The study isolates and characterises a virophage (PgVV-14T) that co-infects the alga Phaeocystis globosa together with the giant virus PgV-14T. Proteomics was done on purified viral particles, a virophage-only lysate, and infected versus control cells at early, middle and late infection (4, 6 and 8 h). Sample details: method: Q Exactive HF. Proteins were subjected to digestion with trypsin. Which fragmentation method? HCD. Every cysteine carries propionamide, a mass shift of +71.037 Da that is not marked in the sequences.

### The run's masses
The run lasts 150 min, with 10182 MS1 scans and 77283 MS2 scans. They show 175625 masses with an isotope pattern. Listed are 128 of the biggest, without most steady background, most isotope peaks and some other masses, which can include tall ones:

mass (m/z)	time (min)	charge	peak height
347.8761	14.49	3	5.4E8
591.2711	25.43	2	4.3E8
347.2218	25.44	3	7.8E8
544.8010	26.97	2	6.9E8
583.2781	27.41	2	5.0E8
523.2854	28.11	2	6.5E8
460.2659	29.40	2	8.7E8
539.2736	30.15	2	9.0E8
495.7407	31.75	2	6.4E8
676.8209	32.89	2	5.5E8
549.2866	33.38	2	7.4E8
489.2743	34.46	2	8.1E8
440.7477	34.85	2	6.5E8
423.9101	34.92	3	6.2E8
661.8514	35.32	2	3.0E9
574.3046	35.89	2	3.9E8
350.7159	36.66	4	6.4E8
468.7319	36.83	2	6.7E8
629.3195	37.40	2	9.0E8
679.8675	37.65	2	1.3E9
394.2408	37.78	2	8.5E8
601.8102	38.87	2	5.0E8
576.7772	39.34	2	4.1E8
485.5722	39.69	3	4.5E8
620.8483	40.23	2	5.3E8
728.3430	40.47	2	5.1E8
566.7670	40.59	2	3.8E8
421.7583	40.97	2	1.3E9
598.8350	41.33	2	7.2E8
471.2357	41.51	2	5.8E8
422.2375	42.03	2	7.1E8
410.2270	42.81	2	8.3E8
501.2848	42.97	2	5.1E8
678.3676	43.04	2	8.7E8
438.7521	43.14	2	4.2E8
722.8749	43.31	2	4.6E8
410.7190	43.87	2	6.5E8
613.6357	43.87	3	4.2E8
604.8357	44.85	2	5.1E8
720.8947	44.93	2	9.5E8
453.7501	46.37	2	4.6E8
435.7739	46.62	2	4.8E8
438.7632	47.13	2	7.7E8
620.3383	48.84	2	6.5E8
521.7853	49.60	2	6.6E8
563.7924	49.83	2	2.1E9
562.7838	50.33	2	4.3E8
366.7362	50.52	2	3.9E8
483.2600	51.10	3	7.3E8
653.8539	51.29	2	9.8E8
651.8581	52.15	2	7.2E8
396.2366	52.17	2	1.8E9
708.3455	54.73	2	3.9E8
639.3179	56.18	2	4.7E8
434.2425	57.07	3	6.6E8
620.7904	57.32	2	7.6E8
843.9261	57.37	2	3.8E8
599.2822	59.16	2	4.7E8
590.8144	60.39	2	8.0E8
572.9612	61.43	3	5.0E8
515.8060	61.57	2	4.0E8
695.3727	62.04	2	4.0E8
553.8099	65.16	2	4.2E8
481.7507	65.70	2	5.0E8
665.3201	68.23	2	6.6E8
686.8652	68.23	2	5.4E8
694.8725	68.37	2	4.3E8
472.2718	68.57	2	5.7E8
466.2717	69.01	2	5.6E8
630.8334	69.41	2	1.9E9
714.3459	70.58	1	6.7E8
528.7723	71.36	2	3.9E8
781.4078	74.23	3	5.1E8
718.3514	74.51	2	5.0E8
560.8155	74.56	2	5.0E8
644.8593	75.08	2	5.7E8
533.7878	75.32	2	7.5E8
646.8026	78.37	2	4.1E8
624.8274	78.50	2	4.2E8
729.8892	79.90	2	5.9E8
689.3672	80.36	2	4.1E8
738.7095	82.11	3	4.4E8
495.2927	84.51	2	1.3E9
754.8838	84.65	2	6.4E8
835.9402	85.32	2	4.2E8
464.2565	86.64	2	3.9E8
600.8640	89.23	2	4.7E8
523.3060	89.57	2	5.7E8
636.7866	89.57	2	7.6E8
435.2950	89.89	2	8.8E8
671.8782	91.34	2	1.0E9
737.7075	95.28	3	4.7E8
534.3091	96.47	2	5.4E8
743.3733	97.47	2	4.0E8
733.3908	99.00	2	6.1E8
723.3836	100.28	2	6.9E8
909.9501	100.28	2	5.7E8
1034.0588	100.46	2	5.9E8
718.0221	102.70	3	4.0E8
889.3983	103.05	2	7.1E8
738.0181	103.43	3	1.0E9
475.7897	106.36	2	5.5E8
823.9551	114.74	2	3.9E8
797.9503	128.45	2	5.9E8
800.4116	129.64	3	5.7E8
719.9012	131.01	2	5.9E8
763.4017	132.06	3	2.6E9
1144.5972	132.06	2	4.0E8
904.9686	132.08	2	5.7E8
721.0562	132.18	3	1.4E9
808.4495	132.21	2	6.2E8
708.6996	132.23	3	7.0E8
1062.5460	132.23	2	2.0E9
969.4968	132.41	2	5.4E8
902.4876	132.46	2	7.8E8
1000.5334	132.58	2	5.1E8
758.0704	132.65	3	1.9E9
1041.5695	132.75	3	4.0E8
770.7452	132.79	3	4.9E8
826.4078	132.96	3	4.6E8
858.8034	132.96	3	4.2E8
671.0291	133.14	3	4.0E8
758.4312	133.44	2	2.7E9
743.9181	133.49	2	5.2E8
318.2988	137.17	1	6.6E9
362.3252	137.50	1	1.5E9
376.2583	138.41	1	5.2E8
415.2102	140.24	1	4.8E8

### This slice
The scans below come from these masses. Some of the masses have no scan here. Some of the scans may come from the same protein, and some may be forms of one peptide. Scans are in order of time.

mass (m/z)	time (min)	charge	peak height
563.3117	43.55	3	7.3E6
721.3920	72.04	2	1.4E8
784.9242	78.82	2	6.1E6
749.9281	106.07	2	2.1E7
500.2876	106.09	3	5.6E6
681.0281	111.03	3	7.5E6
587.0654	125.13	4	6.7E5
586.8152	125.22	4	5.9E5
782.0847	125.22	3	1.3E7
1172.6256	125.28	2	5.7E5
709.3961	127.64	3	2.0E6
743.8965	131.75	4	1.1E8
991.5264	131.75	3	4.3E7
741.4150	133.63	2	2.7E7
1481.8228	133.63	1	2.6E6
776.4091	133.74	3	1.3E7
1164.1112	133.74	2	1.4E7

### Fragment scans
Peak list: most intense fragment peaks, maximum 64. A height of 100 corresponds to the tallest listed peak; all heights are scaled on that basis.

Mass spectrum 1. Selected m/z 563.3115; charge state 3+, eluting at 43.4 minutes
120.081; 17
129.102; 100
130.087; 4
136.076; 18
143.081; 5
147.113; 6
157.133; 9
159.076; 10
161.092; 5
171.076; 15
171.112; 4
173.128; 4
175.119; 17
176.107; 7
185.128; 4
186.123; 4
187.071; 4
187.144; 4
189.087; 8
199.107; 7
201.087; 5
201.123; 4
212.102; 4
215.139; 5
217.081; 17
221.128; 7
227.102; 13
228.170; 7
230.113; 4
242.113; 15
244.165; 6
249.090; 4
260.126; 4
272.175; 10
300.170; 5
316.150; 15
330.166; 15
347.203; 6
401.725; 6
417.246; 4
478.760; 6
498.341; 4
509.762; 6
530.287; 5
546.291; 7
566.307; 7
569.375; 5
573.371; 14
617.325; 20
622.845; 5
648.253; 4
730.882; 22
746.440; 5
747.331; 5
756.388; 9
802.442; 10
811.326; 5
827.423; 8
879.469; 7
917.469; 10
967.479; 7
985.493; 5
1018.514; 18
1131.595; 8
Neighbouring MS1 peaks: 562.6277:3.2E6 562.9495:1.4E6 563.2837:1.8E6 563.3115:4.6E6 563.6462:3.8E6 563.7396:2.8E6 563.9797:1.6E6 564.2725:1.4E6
Best candidate: VKSEILTDGKAEIER - 0.99
Source protein: ATP synthase CF0 B subunit (atpF, G9FIC4, Phaeocystis antarctica)
Fragment annotation: 175.12 (y1), 228.17 (b2), 330.17 (int(SEI)), 401.73 (y7(2+)), 417.25 (y3), 509.76 (y9(2+)), 530.29 (y14(3+)), 546.29 (y4), 566.31 (y10(2+)), 617.33 (y5), 622.85 (y11(2+)), 730.88 (y13(2+)), 802.44 (y7), 917.47 (y8), 1018.51 (y9), 1131.60 (y10)

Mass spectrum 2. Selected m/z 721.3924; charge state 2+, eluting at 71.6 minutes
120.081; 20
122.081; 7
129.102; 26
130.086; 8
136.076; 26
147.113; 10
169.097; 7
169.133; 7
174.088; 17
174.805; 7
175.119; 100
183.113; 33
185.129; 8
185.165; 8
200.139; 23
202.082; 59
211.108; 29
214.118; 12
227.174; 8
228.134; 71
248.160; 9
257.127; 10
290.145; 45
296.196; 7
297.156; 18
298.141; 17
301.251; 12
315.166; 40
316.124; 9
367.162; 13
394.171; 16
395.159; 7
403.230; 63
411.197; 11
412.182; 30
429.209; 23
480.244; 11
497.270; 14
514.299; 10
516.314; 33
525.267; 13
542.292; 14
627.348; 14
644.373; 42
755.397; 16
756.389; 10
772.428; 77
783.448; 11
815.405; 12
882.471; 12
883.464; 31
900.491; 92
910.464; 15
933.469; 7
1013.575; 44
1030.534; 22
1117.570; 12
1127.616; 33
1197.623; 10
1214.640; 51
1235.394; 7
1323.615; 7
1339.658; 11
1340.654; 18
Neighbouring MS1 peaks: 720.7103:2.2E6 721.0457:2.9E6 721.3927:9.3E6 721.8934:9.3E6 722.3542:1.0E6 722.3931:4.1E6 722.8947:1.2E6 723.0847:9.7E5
Best candidate: LNSNLQQQILDR - 0.99
Source protein: a variant or close relative of ATP synthase CF0 B subunit (atpF, G9FIC4, Phaeocystis antarctica)
Fragment annotation: 174.09 (int(NS-CO)), 175.12 (y1), 200.14 (a2), 202.08 (int(NS)), 211.11 (b2-NH3), 227.17 (int(IL)), 228.13 (b2), 290.15 (y2), 297.16 (b3-H2O), 298.14 (b3-NH3), 315.17 (b3), 316.12 (int(NSN)), 403.23 (y3), 411.20 (b4-H2O), 412.18 (b4-NH3), 429.21 (b4), 514.30 (a5), 516.31 (y4), 525.27 (b5-NH3), 542.29 (b5), 627.35 (y5-NH3), 644.37 (y5), 755.40 (y6-NH3), 772.43 (y6), 882.47 (y7-H2O), 883.46 (y7-NH3), 900.49 (y7), 1013.58 (y8), 1127.62 (y9), 1197.62 (y10-NH3), 1214.64 (y10)

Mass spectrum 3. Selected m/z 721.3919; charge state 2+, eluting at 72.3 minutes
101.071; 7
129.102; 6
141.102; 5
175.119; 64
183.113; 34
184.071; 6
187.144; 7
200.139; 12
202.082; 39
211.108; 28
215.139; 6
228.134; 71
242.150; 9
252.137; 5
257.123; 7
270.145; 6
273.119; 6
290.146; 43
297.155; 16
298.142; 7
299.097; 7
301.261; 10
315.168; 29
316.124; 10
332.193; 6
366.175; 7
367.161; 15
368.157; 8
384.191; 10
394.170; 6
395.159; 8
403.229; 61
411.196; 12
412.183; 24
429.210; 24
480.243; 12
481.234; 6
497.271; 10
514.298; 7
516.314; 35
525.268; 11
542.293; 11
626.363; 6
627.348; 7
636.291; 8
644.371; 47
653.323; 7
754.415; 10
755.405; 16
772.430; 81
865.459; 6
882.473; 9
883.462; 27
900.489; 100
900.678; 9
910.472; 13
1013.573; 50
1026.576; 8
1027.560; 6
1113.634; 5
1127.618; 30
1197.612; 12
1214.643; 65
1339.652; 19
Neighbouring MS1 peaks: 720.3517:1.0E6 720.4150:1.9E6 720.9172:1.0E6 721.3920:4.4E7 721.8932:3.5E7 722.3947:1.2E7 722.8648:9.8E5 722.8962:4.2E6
Same precursor as scan 2. Recurring here: that scan's y3, y4, y5, y6, y7, y8, y9 and y10.
Best candidate: LNSNLQQQILDR - 0.99
Source protein: a variant or close relative of ATP synthase CF0 B subunit (atpF, G9FIC4, Phaeocystis antarctica)
Fragment annotation: 101.07 (imm Q), 175.12 (y1), 184.07 (int(NS-H2O)), 200.14 (a2), 202.08 (int(NS)), 211.11 (b2-NH3), 228.13 (b2), 242.15 (int(LQ)), 257.12 (int(QQ)), 273.12 (y2-NH3), 290.15 (y2), 297.16 (b3-H2O), 298.14 (b3-NH3), 315.17 (b3), 316.12 (int(NSN)), 403.23 (y3), 411.20 (b4-H2O), 412.18 (b4-NH3), 429.21 (b4), 514.30 (a5), 516.31 (y4), 525.27 (b5-NH3), 542.29 (b5), 626.36 (y5-H2O), 627.35 (y5-NH3), 644.37 (y5), 653.32 (b6-NH3), 754.42 (y6-H2O), 755.41 (y6-NH3), 772.43 (y6), 882.47 (y7-H2O), 883.46 (y7-NH3), 900.49 (y7), 1013.57 (y8), 1127.62 (y9), 1197.61 (y10-NH3), 1214.64 (y10)

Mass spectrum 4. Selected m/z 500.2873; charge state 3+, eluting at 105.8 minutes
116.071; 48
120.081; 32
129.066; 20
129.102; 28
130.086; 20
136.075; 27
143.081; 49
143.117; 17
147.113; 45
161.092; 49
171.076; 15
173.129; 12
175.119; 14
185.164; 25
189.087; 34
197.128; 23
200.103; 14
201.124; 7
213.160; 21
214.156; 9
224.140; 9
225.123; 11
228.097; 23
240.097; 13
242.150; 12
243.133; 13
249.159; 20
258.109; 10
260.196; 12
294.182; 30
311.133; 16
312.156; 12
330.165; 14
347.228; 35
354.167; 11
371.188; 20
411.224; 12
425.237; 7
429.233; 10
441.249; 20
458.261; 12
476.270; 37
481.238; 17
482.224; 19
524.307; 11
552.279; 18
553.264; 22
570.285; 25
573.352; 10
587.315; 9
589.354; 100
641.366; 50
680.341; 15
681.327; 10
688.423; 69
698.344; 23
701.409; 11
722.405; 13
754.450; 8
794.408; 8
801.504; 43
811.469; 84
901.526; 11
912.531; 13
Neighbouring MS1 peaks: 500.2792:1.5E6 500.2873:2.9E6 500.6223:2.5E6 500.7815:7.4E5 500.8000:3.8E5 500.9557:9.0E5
Best candidate: QLEQAQLVIESIK - 0.99
Source protein: ATP synthase CF0 B subunit (atpF, G9FIC4, Phaeocystis antarctica)
Fragment annotation: 129.10 (y1-H2O), 130.09 (y1-NH3), 147.11 (y1), 173.13 (int(SI-CO)), 185.16 (int(LV-CO)), 200.10 (int(QA)), 201.12 (int(SI)), 213.16 (int(LV)), 214.16 (a2), 224.14 (b2-H2O), 225.12 (b2-NH3), 240.10 (int(EQ-H2O)), 242.15 (b2), 243.13 (int(LE)), 258.11 (int(EQ)), 260.20 (y2), 312.16 (int(IES-H2O)), 330.17 (int(IES)), 347.23 (y3), 354.17 (b3-NH3), 371.19 (b3), 429.23 (int(VIES)), 458.26 (y4-H2O), 476.27 (y4), 481.24 (b4-H2O), 482.22 (b4-NH3), 552.28 (b5-H2O), 553.26 (b5-NH3), 570.29 (b5), 589.35 (y5), 680.34 (b6-H2O), 688.42 (y6), 698.34 (b6), 794.41 (b7-NH3), 801.50 (y7), 912.53 (y8-NH3)
Another precursor seems to contribute: STGISLFFK, charge 2, m/z 500.28; its peaks: 189.09 (b2), 294.18 (y2), 441.25 (y3), 641.37 (y5), 754.45 (y6), 811.47 (y7)

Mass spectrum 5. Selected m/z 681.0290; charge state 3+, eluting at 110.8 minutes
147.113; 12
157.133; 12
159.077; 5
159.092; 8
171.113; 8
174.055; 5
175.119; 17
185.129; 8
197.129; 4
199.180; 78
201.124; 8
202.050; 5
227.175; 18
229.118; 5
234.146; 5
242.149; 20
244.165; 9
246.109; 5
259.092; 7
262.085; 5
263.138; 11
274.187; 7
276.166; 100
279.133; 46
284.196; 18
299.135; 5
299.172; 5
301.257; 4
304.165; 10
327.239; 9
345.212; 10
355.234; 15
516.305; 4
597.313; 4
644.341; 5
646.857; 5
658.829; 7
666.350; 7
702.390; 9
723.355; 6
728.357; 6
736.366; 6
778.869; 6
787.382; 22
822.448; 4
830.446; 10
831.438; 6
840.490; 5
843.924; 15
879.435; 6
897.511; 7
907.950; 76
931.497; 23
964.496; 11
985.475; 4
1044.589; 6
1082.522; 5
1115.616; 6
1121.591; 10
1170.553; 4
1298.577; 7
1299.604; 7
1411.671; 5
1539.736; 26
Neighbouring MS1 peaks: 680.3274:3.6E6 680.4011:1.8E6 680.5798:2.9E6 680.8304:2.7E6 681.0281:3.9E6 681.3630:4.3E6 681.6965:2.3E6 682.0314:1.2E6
Best candidate: IIGAIQEAEERLQQADTR - 0.99
Source protein: ATP synthase CF0 B subunit (atpF, G9FIC4, Phaeocystis antarctica)
Fragment annotation: 157.13 (int(AI-CO)), 171.11 (int(IG)), 175.12 (y1), 185.13 (int(AI)), 199.18 (a2), 227.18 (b2), 242.15 (int(IQ)), 259.09 (int(EE)), 276.17 (y2), 284.20 (b3), 327.24 (a4), 355.23 (b4), 597.31 (b11-NH3(2+)), 658.83 (y11(2+)), 723.36 (y12(2+)), 778.87 (y13-NH3(2+)), 787.38 (y13(2+)), 831.44 (y7), 843.92 (y14(2+)), 879.44 (y15(2+)), 907.95 (y16(2+)), 964.50 (y17(2+))

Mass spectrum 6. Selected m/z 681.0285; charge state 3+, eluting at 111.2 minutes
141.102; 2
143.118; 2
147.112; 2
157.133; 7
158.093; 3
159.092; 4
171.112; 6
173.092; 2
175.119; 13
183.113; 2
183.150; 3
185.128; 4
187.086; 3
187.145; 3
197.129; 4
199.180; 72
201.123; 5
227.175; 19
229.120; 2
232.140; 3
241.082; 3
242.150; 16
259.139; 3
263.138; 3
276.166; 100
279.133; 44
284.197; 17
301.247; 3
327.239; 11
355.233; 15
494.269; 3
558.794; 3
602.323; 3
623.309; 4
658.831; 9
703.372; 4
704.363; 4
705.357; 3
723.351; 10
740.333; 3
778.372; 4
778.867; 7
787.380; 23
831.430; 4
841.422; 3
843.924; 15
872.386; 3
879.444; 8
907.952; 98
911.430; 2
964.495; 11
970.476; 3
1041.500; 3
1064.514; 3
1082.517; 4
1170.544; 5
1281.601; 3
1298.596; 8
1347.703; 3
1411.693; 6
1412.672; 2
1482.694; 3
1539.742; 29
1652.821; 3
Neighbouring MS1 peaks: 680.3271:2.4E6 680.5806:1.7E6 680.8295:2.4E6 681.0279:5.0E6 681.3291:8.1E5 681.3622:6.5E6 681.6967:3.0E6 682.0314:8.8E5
The same precursor as scan 5 and at about the same time. Shared peaks include scan 5's y7, y11(2+), y12(2+), y13(2+), y14(2+), y15(2+), y16(2+) and y17(2+).
Best candidate: IIGAIQEAEERLQQADTR - 0.99
Source protein: ATP synthase CF0 B subunit (atpF, G9FIC4, Phaeocystis antarctica)
Fragment annotation: 143.12 (int(IG-CO)), 157.13 (int(AI-CO)), 158.09 (y1-NH3), 171.11 (int(IG)), 175.12 (y1), 185.13 (int(AI)), 199.18 (a2), 227.18 (b2), 242.15 (int(IQ)), 259.14 (y2-NH3), 276.17 (y2), 284.20 (b3), 327.24 (a4), 355.23 (b4), 494.27 (y8(2+)), 558.79 (y9(2+)), 623.31 (y10(2+)), 658.83 (y11(2+)), 723.35 (y12(2+)), 778.37 (y13-H2O(2+)), 778.87 (y13-NH3(2+)), 787.38 (y13(2+)), 831.43 (y7), 843.92 (y14(2+)), 879.44 (y15(2+)), 907.95 (y16(2+)), 964.50 (y17(2+))

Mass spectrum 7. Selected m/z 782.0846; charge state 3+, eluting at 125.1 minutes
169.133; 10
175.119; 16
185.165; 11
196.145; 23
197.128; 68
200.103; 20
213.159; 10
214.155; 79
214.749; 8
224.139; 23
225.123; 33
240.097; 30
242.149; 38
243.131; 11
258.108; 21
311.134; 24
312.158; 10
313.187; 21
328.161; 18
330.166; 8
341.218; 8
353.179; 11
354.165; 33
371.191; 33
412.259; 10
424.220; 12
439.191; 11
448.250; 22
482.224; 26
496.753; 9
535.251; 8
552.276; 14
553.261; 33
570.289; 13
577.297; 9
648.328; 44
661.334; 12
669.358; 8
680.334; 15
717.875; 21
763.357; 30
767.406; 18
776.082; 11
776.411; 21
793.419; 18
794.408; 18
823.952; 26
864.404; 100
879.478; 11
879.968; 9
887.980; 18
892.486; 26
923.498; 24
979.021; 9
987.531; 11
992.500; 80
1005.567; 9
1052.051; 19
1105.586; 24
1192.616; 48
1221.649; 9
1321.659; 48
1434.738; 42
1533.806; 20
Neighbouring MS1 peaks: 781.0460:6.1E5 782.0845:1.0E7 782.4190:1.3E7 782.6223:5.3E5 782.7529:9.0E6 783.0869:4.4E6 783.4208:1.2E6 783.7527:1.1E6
Against scan 4, this peptide measures about 845.39 Da heavier. The peaks in common include that scan's b2, b3 and b5. Shifted by that mass: scan 4's y1 to 992.50 (y9 here), y2 to 1105.59 (y10 here), y3 to 1192.62 (y11 here), y4 to 1321.66 (y12 here), y5 to 1434.74 (y13 here).
Best candidate: QLEQAQLVIESIKTDAETTAR - 0.99
Source protein: ATP synthase CF0 B subunit (atpF, G9FIC4, Phaeocystis antarctica)
Fragment annotation: 175.12 (y1), 185.17 (int(LV-CO)), 200.10 (int(QA)), 213.16 (int(LV)), 214.16 (a2), 224.14 (b2-H2O), 225.12 (b2-NH3), 240.10 (int(EQ-H2O)), 242.15 (b2), 258.11 (int(EQ)), 312.16 (int(IES-H2O)), 313.19 (int(AQL)), 328.16 (int(QAQ)), 330.17 (int(IES)), 341.22 (int(QLV)), 353.18 (b3-H2O), 354.17 (b3-NH3), 371.19 (b3), 448.25 (y4), 482.22 (b4-NH3), 496.75 (y9(2+)), 552.28 (b5-H2O), 553.26 (b5-NH3), 570.29 (b5), 577.30 (y5), 648.33 (y6), 661.33 (y12(2+)), 680.33 (b6-H2O), 717.88 (y13(2+)), 763.36 (y7), 767.41 (y14(2+)), 776.08 (prec-H2O(3+)), 776.41 (prec-NH3(3+)), 793.42 (b7-H2O), 794.41 (b7-NH3), 823.95 (y15(2+)), 864.40 (y8), 887.98 (y16(2+)), 892.49 (b8-H2O), 923.50 (y17(2+)), 979.02 (y18-NH3(2+)), 987.53 (y18(2+)), 992.50 (y9), 1005.57 (b9-H2O), 1052.05 (y19(2+)), 1105.59 (y10), 1192.62 (y11), 1221.65 (b11-H2O), 1321.66 (y12), 1434.74 (y13), 1533.81 (y14)

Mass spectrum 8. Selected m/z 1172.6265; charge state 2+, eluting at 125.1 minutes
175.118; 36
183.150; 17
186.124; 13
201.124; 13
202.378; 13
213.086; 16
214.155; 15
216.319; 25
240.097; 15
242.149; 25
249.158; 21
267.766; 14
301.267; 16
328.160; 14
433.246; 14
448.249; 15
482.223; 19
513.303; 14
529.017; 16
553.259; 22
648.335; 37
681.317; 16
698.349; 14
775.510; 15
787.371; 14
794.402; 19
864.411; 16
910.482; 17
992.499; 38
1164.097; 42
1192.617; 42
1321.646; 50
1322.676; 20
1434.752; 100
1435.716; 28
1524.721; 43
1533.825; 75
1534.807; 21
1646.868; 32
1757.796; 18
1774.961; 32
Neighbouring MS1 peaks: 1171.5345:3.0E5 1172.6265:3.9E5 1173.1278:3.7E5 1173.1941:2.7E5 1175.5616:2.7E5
Same neutral mass as scan 7, at another charge and at about the same time. Shared peaks include that scan's y4, y6, y8, y9, y11, y12, y13 and y14.
Best candidate: QLEQAQLVIESIKTDAETTAR - 0.99
Source protein: ATP synthase CF0 B subunit (atpF, G9FIC4, Phaeocystis antarctica)
Fragment annotation: 175.12 (y1), 201.12 (int(SI)), 214.16 (a2), 242.15 (b2), 328.16 (int(QAQ)), 448.25 (y4), 482.22 (b4-NH3), 553.26 (b5-NH3), 648.34 (y6), 681.32 (b6-NH3), 698.35 (b6), 794.40 (b7-NH3), 864.41 (y8), 910.48 (b8), 992.50 (y9), 1164.10 (prec-NH3(2+)), 1192.62 (y11), 1321.65 (y12), 1434.75 (y13), 1533.83 (y14), 1646.87 (y15), 1774.96 (y16)

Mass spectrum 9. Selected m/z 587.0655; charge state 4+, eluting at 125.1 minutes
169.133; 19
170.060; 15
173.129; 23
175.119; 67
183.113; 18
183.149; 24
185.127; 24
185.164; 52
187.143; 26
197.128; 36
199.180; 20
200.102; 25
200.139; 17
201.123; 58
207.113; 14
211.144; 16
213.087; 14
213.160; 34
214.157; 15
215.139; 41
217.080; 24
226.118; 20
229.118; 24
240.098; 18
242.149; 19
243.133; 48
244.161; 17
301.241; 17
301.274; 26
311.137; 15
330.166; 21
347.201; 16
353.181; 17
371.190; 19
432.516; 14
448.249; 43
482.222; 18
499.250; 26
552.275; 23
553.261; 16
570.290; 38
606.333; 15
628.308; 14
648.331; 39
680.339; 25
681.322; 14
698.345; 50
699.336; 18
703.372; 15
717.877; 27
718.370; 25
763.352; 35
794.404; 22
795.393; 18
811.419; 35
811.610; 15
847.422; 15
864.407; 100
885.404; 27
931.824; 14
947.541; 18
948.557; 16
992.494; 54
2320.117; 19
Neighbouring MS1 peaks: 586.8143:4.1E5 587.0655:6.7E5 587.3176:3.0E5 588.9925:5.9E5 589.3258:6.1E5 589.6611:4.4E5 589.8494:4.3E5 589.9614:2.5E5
Best candidate: QLEQAQLVIESIKTDAETTAR at M+1 - 0.99
Source protein: ATP synthase CF0 B subunit (atpF, G9FIC4, Phaeocystis antarctica)
Fragment annotation: 173.13 (int(SI-CO)), 175.12 (y1), 183.11 (int(SI-H2O)), 185.16 (int(LV-CO)), 200.10 (int(QA)), 201.12 (int(SI)), 213.16 (int(LV)), 214.16 (a2), 215.14 (int(LE-CO)), 217.08 (int(ES)), 242.15 (b2), 243.13 (int(LE)), 330.17 (int(IES)), 347.20 (y3), 353.18 (b3-H2O), 371.19 (b3), 448.25 (y4), 482.22 (b4-NH3), 499.25 (b4), 552.28 (b5-H2O), 553.26 (b5-NH3), 570.29 (b5), 648.33 (y6), 680.34 (b6-H2O), 681.32 (b6-NH3), 698.35 (b6), 717.88 (y13(2+)), 763.35 (y7), 794.40 (b7-NH3), 811.42 (b7), 864.41 (y8), 992.49 (y9)

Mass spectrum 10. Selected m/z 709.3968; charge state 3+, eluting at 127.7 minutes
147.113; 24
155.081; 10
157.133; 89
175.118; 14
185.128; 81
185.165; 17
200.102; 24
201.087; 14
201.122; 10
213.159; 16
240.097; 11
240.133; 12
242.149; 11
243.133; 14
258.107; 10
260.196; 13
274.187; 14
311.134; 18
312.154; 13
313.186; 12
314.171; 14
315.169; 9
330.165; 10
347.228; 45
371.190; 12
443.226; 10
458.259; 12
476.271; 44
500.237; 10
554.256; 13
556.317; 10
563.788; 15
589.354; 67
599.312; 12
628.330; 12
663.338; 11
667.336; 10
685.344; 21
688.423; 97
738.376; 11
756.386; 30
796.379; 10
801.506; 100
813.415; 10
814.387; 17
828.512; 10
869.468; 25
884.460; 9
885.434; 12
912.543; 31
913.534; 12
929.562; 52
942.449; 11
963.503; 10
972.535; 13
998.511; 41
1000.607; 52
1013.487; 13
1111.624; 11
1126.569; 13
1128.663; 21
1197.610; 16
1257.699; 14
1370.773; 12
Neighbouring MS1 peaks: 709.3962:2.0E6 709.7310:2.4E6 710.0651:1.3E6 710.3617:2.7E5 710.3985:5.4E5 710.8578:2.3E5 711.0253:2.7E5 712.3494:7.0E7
Against scan 4, this peptide measures about 627.33 Da heavier. Recurring here: that scan's y1, y2, y3, y4, y5, y6 and y7. Shifted by that mass: that scan's b2 to 869.47 (b8 here), b3 to 998.51 (b9 here), b5 to 1197.61 (b11 here).
Best candidate: LAEGEKQLEQAQLVIESIK - 0.99
Source protein: ATP synthase CF0 B subunit (atpF, G9FIC4, Phaeocystis antarctica)
Fragment annotation: 147.11 (y1), 157.13 (a2), 185.13 (b2), 185.17 (int(LV-CO)), 200.10 (int(QA)), 201.09 (int(AE)), 201.12 (int(SI)), 213.16 (int(LV)), 240.10 (int(EQ-H2O)), 242.15 (int(QL)), 243.13 (int(LE)), 258.11 (int(EQ)), 260.20 (y2), 312.15 (int(IES-H2O)), 313.19 (int(AQL)), 314.17 (b3), 330.17 (int(IES)), 347.23 (y3), 371.19 (b4), 443.23 (int(GEKQ)), 458.26 (y4-H2O), 476.27 (y4), 500.24 (b5), 556.32 (y10-NH3(2+)), 563.79 (b10(2+)), 589.35 (y5), 599.31 (b11(2+)), 628.33 (b6), 663.34 (b12(2+)), 688.42 (y6), 738.38 (b7-H2O), 756.39 (b7), 801.51 (y7), 869.47 (b8), 912.54 (y8-NH3), 929.56 (y8), 998.51 (b9), 1000.61 (y9), 1111.62 (y10-NH3), 1126.57 (b10), 1128.66 (y10), 1197.61 (b11), 1257.70 (y11), 1370.77 (y12)

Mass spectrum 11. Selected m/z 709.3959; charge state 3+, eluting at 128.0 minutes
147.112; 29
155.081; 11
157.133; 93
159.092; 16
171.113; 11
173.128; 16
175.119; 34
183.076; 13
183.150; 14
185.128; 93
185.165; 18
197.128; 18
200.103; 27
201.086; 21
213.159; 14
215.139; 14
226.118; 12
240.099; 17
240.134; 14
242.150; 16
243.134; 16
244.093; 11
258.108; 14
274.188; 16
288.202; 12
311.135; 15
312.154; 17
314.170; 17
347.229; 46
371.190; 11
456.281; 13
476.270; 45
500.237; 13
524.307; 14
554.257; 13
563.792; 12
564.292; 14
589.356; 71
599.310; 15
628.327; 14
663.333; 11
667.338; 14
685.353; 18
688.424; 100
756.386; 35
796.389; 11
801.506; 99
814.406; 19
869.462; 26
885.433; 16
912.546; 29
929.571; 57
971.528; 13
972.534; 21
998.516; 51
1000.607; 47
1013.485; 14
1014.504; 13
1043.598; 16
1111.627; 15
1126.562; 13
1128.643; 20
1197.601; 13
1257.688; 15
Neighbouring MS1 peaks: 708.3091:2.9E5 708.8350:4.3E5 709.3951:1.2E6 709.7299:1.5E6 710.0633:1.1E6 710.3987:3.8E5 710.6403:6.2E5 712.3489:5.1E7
Same precursor as scan 10 and at about the same time. The peaks in common include that scan's y4, y5, y6, y7, y8, y9, y10 and y11.
Best candidate: LAEGEKQLEQAQLVIESIK - 0.99
Source protein: ATP synthase CF0 B subunit (atpF, G9FIC4, Phaeocystis antarctica)
Fragment annotation: 147.11 (y1), 157.13 (a2), 183.08 (int(AE-H2O)), 185.13 (b2), 185.17 (int(LV-CO)), 200.10 (int(QA)), 201.09 (int(AE)), 213.16 (int(LV)), 215.14 (int(LE-CO)), 240.10 (int(EQ-H2O)), 242.15 (int(QL)), 243.13 (int(LE)), 258.11 (int(EQ)), 314.17 (b3), 347.23 (y3), 371.19 (b4), 456.28 (y8-H2O(2+)), 476.27 (y4), 500.24 (b5), 563.79 (b10(2+)), 564.29 (b10(2+) iso1), 589.36 (y5), 599.31 (b11(2+)), 628.33 (b6), 663.33 (b12(2+)), 688.42 (y6), 756.39 (b7), 801.51 (y7), 869.46 (b8), 912.55 (y8-NH3), 929.57 (y8), 971.53 (y17(2+)), 998.52 (b9), 1000.61 (y9), 1111.63 (y10-NH3), 1126.56 (b10), 1128.64 (y10), 1197.60 (b11), 1257.69 (y11)

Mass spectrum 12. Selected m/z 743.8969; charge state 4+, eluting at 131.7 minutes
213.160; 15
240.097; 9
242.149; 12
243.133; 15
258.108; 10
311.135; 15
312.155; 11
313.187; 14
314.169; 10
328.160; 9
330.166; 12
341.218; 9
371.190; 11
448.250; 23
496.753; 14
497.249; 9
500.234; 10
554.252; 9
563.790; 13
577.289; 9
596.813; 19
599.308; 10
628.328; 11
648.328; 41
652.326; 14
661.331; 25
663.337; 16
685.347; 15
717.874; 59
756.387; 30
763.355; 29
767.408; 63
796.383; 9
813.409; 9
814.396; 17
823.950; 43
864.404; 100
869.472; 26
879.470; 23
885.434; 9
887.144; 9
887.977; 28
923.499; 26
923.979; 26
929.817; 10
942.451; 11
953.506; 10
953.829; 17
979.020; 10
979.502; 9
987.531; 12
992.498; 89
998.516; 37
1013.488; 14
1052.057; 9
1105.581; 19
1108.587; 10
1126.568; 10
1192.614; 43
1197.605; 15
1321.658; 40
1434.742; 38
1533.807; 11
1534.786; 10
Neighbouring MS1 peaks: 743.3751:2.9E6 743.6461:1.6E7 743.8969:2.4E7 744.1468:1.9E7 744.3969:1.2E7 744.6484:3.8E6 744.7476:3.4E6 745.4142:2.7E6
Best candidate: LAEGEKQLEQAQLVIESIKTDAETTAR at M+1 - 0.99
Source protein: ATP synthase CF0 B subunit (atpF, G9FIC4, Phaeocystis antarctica)
Fragment annotation: 213.16 (int(LV)), 240.10 (int(EQ-H2O)), 242.15 (int(QL)), 243.13 (int(LE)), 258.11 (int(EQ)), 312.16 (int(IES-H2O)), 313.19 (int(AQL)), 314.17 (b3), 328.16 (int(QAQ)), 330.17 (int(IES)), 341.22 (int(QLV)), 371.19 (b4), 448.25 (y4), 496.75 (y9(2+)), 500.23 (b5), 563.79 (b10(2+)), 577.29 (y5), 596.81 (y11(2+)), 599.31 (b11(2+)), 628.33 (b6), 648.33 (y6), 652.33 (y12-H2O(2+)), 661.33 (y12(2+)), 663.34 (b12(2+)), 717.87 (y13(2+)), 756.39 (b7), 763.36 (y7), 767.41 (y14(2+)), 823.95 (y15(2+)), 864.40 (y8), 869.47 (b8), 879.47 (y16-NH3(2+)), 887.98 (y16(2+)), 923.50 (y17(2+)), 929.82 (y25(3+)), 979.02 (y18-NH3(2+)), 987.53 (y18(2+)), 992.50 (y9), 998.52 (b9), 1052.06 (y19(2+)), 1105.58 (y10), 1108.59 (y20(2+)), 1126.57 (b10), 1192.61 (y11), 1197.61 (b11), 1321.66 (y12), 1434.74 (y13), 1533.81 (y14)

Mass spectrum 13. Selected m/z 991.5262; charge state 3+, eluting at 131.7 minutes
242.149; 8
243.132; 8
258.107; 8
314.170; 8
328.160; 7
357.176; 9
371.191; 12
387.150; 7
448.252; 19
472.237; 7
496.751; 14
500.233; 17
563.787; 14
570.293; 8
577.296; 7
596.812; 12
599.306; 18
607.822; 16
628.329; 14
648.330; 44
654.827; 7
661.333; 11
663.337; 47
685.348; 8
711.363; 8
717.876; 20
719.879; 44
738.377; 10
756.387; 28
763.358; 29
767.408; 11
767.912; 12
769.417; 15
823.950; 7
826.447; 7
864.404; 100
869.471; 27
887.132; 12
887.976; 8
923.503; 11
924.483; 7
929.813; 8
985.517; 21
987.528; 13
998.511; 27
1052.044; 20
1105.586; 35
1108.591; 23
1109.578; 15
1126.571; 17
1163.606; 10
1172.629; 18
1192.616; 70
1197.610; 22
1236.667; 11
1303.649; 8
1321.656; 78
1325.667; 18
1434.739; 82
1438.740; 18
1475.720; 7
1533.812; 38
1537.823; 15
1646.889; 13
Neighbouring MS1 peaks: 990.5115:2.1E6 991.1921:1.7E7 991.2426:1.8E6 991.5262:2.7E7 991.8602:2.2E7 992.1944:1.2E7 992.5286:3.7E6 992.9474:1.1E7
Best candidate: LAEGEKQLEQAQLVIESIKTDAETTAR at M+1 - 0.99
Source protein: ATP synthase CF0 B subunit (atpF, G9FIC4, Phaeocystis antarctica)
Fragment annotation: 242.15 (int(QL)), 243.13 (int(LE)), 258.11 (int(EQ)), 314.17 (b3), 328.16 (int(QAQ)), 371.19 (b4), 387.15 (int(AEGE)), 448.25 (y4), 472.24 (a5), 496.75 (y9(2+)), 500.23 (b5), 563.79 (b10(2+)), 577.30 (y5), 596.81 (y11(2+)), 599.31 (b11(2+)), 628.33 (b6), 648.33 (y6), 654.83 (b12-NH3(2+)), 661.33 (y12(2+)), 663.34 (b12(2+)), 711.36 (b13-NH3(2+)), 717.88 (y13(2+)), 719.88 (b13(2+)), 738.38 (b7-H2O), 756.39 (b7), 763.36 (y7), 767.41 (y14(2+)), 767.91 (y14(2+) iso1), 769.42 (b14(2+)), 823.95 (y15(2+)), 864.40 (y8), 869.47 (b8), 887.98 (y16(2+)), 923.50 (y17(2+)), 929.81 (y25(3+)), 985.52 (prec-NH3(3+)), 987.53 (y18(2+)), 998.51 (b9), 1052.04 (y19(2+)), 1105.59 (y10), 1108.59 (y20(2+)), 1126.57 (b10), 1163.61 (y21-H2O(2+)), 1172.63 (y21(2+)), 1192.62 (y11), 1197.61 (b11), 1236.67 (y22(2+)), 1303.65 (y12-H2O), 1321.66 (y12), 1325.67 (b12), 1434.74 (y13), 1438.74 (b13), 1533.81 (y14), 1537.82 (b14), 1646.89 (y15)

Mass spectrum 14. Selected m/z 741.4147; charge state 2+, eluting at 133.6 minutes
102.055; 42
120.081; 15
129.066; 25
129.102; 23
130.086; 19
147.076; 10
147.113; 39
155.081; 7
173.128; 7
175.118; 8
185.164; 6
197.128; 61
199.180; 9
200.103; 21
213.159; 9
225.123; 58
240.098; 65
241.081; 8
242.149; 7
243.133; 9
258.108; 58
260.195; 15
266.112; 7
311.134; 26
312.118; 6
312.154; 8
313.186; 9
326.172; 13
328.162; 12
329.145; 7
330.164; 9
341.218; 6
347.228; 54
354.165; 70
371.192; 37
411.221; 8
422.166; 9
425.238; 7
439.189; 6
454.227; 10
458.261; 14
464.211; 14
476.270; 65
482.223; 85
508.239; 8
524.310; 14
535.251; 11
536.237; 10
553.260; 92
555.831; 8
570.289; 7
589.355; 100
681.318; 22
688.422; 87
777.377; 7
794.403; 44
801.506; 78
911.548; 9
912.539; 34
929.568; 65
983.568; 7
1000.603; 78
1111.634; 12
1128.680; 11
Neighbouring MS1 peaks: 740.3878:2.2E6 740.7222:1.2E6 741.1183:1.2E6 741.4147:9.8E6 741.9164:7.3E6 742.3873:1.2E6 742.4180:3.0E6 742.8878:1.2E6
Compared with scan 4, this peptide measures about 17.03 Da lighter. The peaks in common include scan 4's y1, y2, y3, y4, y5, y6 and y7. Shifted by that mass: scan 4's b2 to 225.12, b3 to 354.17, b5 to 553.26, b6 to 681.32.
Best candidate: [Gln->pyro-Glu]-QLEQAQLVIESIK - 0.99
Source protein: ATP synthase CF0 B subunit (atpF, G9FIC4, Phaeocystis antarctica)
Fragment annotation: 102.06 (imm E), 129.10 (y1-H2O), 130.09 (y1-NH3), 147.11 (y1), 185.16 (int(LV-CO)), 197.13 (a2), 200.10 (int(QA)), 213.16 (int(LV)), 225.12 (b2), 240.10 (int(EQ-H2O)), 242.15 (int(QL)), 243.13 (int(LE)), 258.11 (int(EQ)), 260.20 (y2), 311.13 (int(EQA-H2O)), 312.15 (int(IES-H2O)), 313.19 (int(AQL)), 326.17 (a3), 328.16 (int(QAQ)), 329.15 (int(EQA)), 330.16 (int(IES)), 341.22 (int(QLV)), 347.23 (y3), 354.17 (b3), 371.19 (int(LEQ)), 454.23 (a4), 458.26 (y4-H2O), 464.21 (b4-H2O), 476.27 (y4), 482.22 (b4), 535.25 (b5-H2O), 536.24 (b5-NH3), 553.26 (b5), 555.83 (y10-H2O(2+)), 589.36 (y5), 681.32 (b6), 688.42 (y6), 777.38 (b7-NH3), 794.40 (b7), 801.51 (y7), 911.55 (y8-H2O), 912.54 (y8-NH3), 929.57 (y8), 983.57 (y9-NH3), 1000.60 (y9), 1111.63 (y10-NH3)

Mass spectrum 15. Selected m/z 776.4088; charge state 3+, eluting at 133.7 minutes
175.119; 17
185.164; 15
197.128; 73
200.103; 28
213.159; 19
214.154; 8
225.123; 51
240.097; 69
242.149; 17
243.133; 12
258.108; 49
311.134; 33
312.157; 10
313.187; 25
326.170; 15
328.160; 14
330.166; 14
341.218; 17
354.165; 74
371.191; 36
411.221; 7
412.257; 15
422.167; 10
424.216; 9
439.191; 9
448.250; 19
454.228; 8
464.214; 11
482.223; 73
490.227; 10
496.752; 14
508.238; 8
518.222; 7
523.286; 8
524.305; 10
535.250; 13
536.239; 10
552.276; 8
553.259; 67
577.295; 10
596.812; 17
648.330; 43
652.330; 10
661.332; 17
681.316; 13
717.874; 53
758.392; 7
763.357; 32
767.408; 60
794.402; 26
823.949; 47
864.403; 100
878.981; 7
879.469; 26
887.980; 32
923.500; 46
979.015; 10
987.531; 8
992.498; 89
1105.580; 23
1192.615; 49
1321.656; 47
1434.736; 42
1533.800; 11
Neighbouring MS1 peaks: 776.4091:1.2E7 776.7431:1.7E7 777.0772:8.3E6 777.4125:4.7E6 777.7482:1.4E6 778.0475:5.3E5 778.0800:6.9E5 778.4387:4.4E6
Relative to scan 7, this peptide measures about 17.03 Da lighter. The peaks in common include scan 7's y13, y13(2+), y14, y14(2+), y15(2+), y16(2+), y17(2+) and y18(2+). Shifted by that mass: that scan's b2 to 225.12, b3 to 354.17, b5 to 553.26.
Best candidate: [Gln->pyro-Glu]-QLEQAQLVIESIKTDAETTAR - 0.99
Source protein: ATP synthase CF0 B subunit (atpF, G9FIC4, Phaeocystis antarctica)
Fragment annotation: 175.12 (y1), 185.16 (int(LV-CO)), 197.13 (a2), 200.10 (int(QA)), 213.16 (int(LV)), 214.15 (int(QL-CO)), 225.12 (b2), 240.10 (int(EQ-H2O)), 242.15 (int(QL)), 243.13 (int(LE)), 258.11 (int(EQ)), 312.16 (int(IES-H2O)), 313.19 (int(AQL)), 326.17 (a3), 328.16 (int(QAQ)), 330.17 (int(IES)), 341.22 (int(QLV)), 354.17 (b3), 371.19 (int(LEQ)), 412.26 (int(AQLV)), 448.25 (y4), 454.23 (a4), 464.21 (b4-H2O), 482.22 (b4), 496.75 (y9(2+)), 535.25 (b5-H2O), 536.24 (b5-NH3), 553.26 (b5), 577.30 (y5), 596.81 (y11(2+)), 648.33 (y6), 652.33 (y12-H2O(2+)), 661.33 (y12(2+)), 681.32 (b6), 717.87 (y13(2+)), 763.36 (y7), 767.41 (y14(2+)), 794.40 (b7), 823.95 (y15(2+)), 864.40 (y8), 878.98 (y16-H2O(2+)), 879.47 (y16-NH3(2+)), 887.98 (y16(2+)), 923.50 (y17(2+)), 979.02 (y18-NH3(2+)), 987.53 (y18(2+)), 992.50 (y9), 1105.58 (y10), 1192.62 (y11), 1321.66 (y12), 1434.74 (y13), 1533.80 (y14)

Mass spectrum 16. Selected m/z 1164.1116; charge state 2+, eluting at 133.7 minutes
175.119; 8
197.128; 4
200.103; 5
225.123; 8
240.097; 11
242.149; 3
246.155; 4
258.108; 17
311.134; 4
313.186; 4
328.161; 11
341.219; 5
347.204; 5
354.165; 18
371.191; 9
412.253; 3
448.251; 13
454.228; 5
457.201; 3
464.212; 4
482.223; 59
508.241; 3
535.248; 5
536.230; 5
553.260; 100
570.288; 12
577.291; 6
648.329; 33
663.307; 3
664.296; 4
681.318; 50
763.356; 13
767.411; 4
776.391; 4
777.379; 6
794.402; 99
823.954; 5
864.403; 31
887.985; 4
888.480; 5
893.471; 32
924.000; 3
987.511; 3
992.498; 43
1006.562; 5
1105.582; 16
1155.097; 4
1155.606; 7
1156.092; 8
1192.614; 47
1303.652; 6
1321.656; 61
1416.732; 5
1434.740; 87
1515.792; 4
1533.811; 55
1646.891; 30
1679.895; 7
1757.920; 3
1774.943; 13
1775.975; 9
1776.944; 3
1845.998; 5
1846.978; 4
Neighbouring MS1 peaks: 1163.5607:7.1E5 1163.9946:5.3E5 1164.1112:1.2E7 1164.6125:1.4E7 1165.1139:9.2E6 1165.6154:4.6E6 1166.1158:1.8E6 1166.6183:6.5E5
The same neutral mass as scan 15, in a different charge state and at about the same time. Shared peaks include scan 15's y10, y11, y12, y13, y14, y14(2+), y15(2+) and y16(2+).
Best candidate: [Gln->pyro-Glu]-QLEQAQLVIESIKTDAETTAR - 0.99
Source protein: ATP synthase CF0 B subunit (atpF, G9FIC4, Phaeocystis antarctica)
Fragment annotation: 175.12 (y1), 197.13 (a2), 200.10 (int(QA)), 225.12 (b2), 240.10 (int(EQ-H2O)), 242.15 (int(QL)), 246.16 (y2), 258.11 (int(EQ)), 313.19 (int(AQL)), 328.16 (int(QAQ)), 341.22 (int(QLV)), 347.20 (y3), 354.17 (b3), 371.19 (int(LEQ)), 412.25 (int(AQLV)), 448.25 (y4), 454.23 (a4), 457.20 (int(EQAQ)), 464.21 (b4-H2O), 482.22 (b4), 535.25 (b5-H2O), 536.23 (b5-NH3), 553.26 (b5), 577.29 (y5), 648.33 (y6), 663.31 (b6-H2O), 664.30 (b6-NH3), 681.32 (b6), 763.36 (y7), 767.41 (y14(2+)), 776.39 (b7-H2O), 777.38 (b7-NH3), 794.40 (b7), 823.95 (y15(2+)), 864.40 (y8), 887.99 (y16(2+)), 888.48 (y16(2+) iso1), 893.47 (b8), 992.50 (y9), 1006.56 (b9), 1105.58 (y10), 1155.10 (prec-H2O(2+)), 1155.61 (prec-H2O(2+) iso1), 1192.61 (y11), 1303.65 (y12-H2O), 1321.66 (y12), 1416.73 (y13-H2O), 1434.74 (y13), 1515.79 (y14-H2O), 1533.81 (y14), 1646.89 (y15), 1679.90 (b15), 1757.92 (y16-NH3), 1774.94 (y16), 1846.00 (y17)

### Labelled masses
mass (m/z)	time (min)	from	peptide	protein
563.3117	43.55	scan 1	VKSEILTDGKAEIER	atpF
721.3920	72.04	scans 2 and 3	LNSNLQQQILDR	a variant or close relative of atpF
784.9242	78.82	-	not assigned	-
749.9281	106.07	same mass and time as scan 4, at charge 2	QLEQAQLVIESIK	atpF
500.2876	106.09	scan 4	QLEQAQLVIESIK	atpF
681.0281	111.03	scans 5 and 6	IIGAIQEAEERLQQADTR	atpF
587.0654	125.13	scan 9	QLEQAQLVIESIKTDAETTAR at M+1	atpF
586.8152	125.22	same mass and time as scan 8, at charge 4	QLEQAQLVIESIKTDAETTAR	atpF
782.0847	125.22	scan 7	QLEQAQLVIESIKTDAETTAR	atpF
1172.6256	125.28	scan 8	QLEQAQLVIESIKTDAETTAR	atpF
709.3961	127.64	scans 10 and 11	LAEGEKQLEQAQLVIESIK	atpF
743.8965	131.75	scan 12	LAEGEKQLEQAQLVIESIKTDAETTAR at M+1	atpF
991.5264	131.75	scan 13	LAEGEKQLEQAQLVIESIKTDAETTAR at M+1	atpF
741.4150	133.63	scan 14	[Gln->pyro-Glu]-QLEQAQLVIESIK	atpF
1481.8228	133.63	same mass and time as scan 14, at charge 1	[Gln->pyro-Glu]-QLEQAQLVIESIK	atpF
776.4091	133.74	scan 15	[Gln->pyro-Glu]-QLEQAQLVIESIKTDAETTAR	atpF
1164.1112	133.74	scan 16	[Gln->pyro-Glu]-QLEQAQLVIESIKTDAETTAR	atpF

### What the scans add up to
- Scans 1, 2, 3, 4, 5, 6, 7, 8, 9, 10, 11, 12, 13, 14, 15 and 16: 7 peptides of ATP synthase CF0 B subunit (atpF, G9FIC4, Phaeocystis antarctica) or of its close relatives.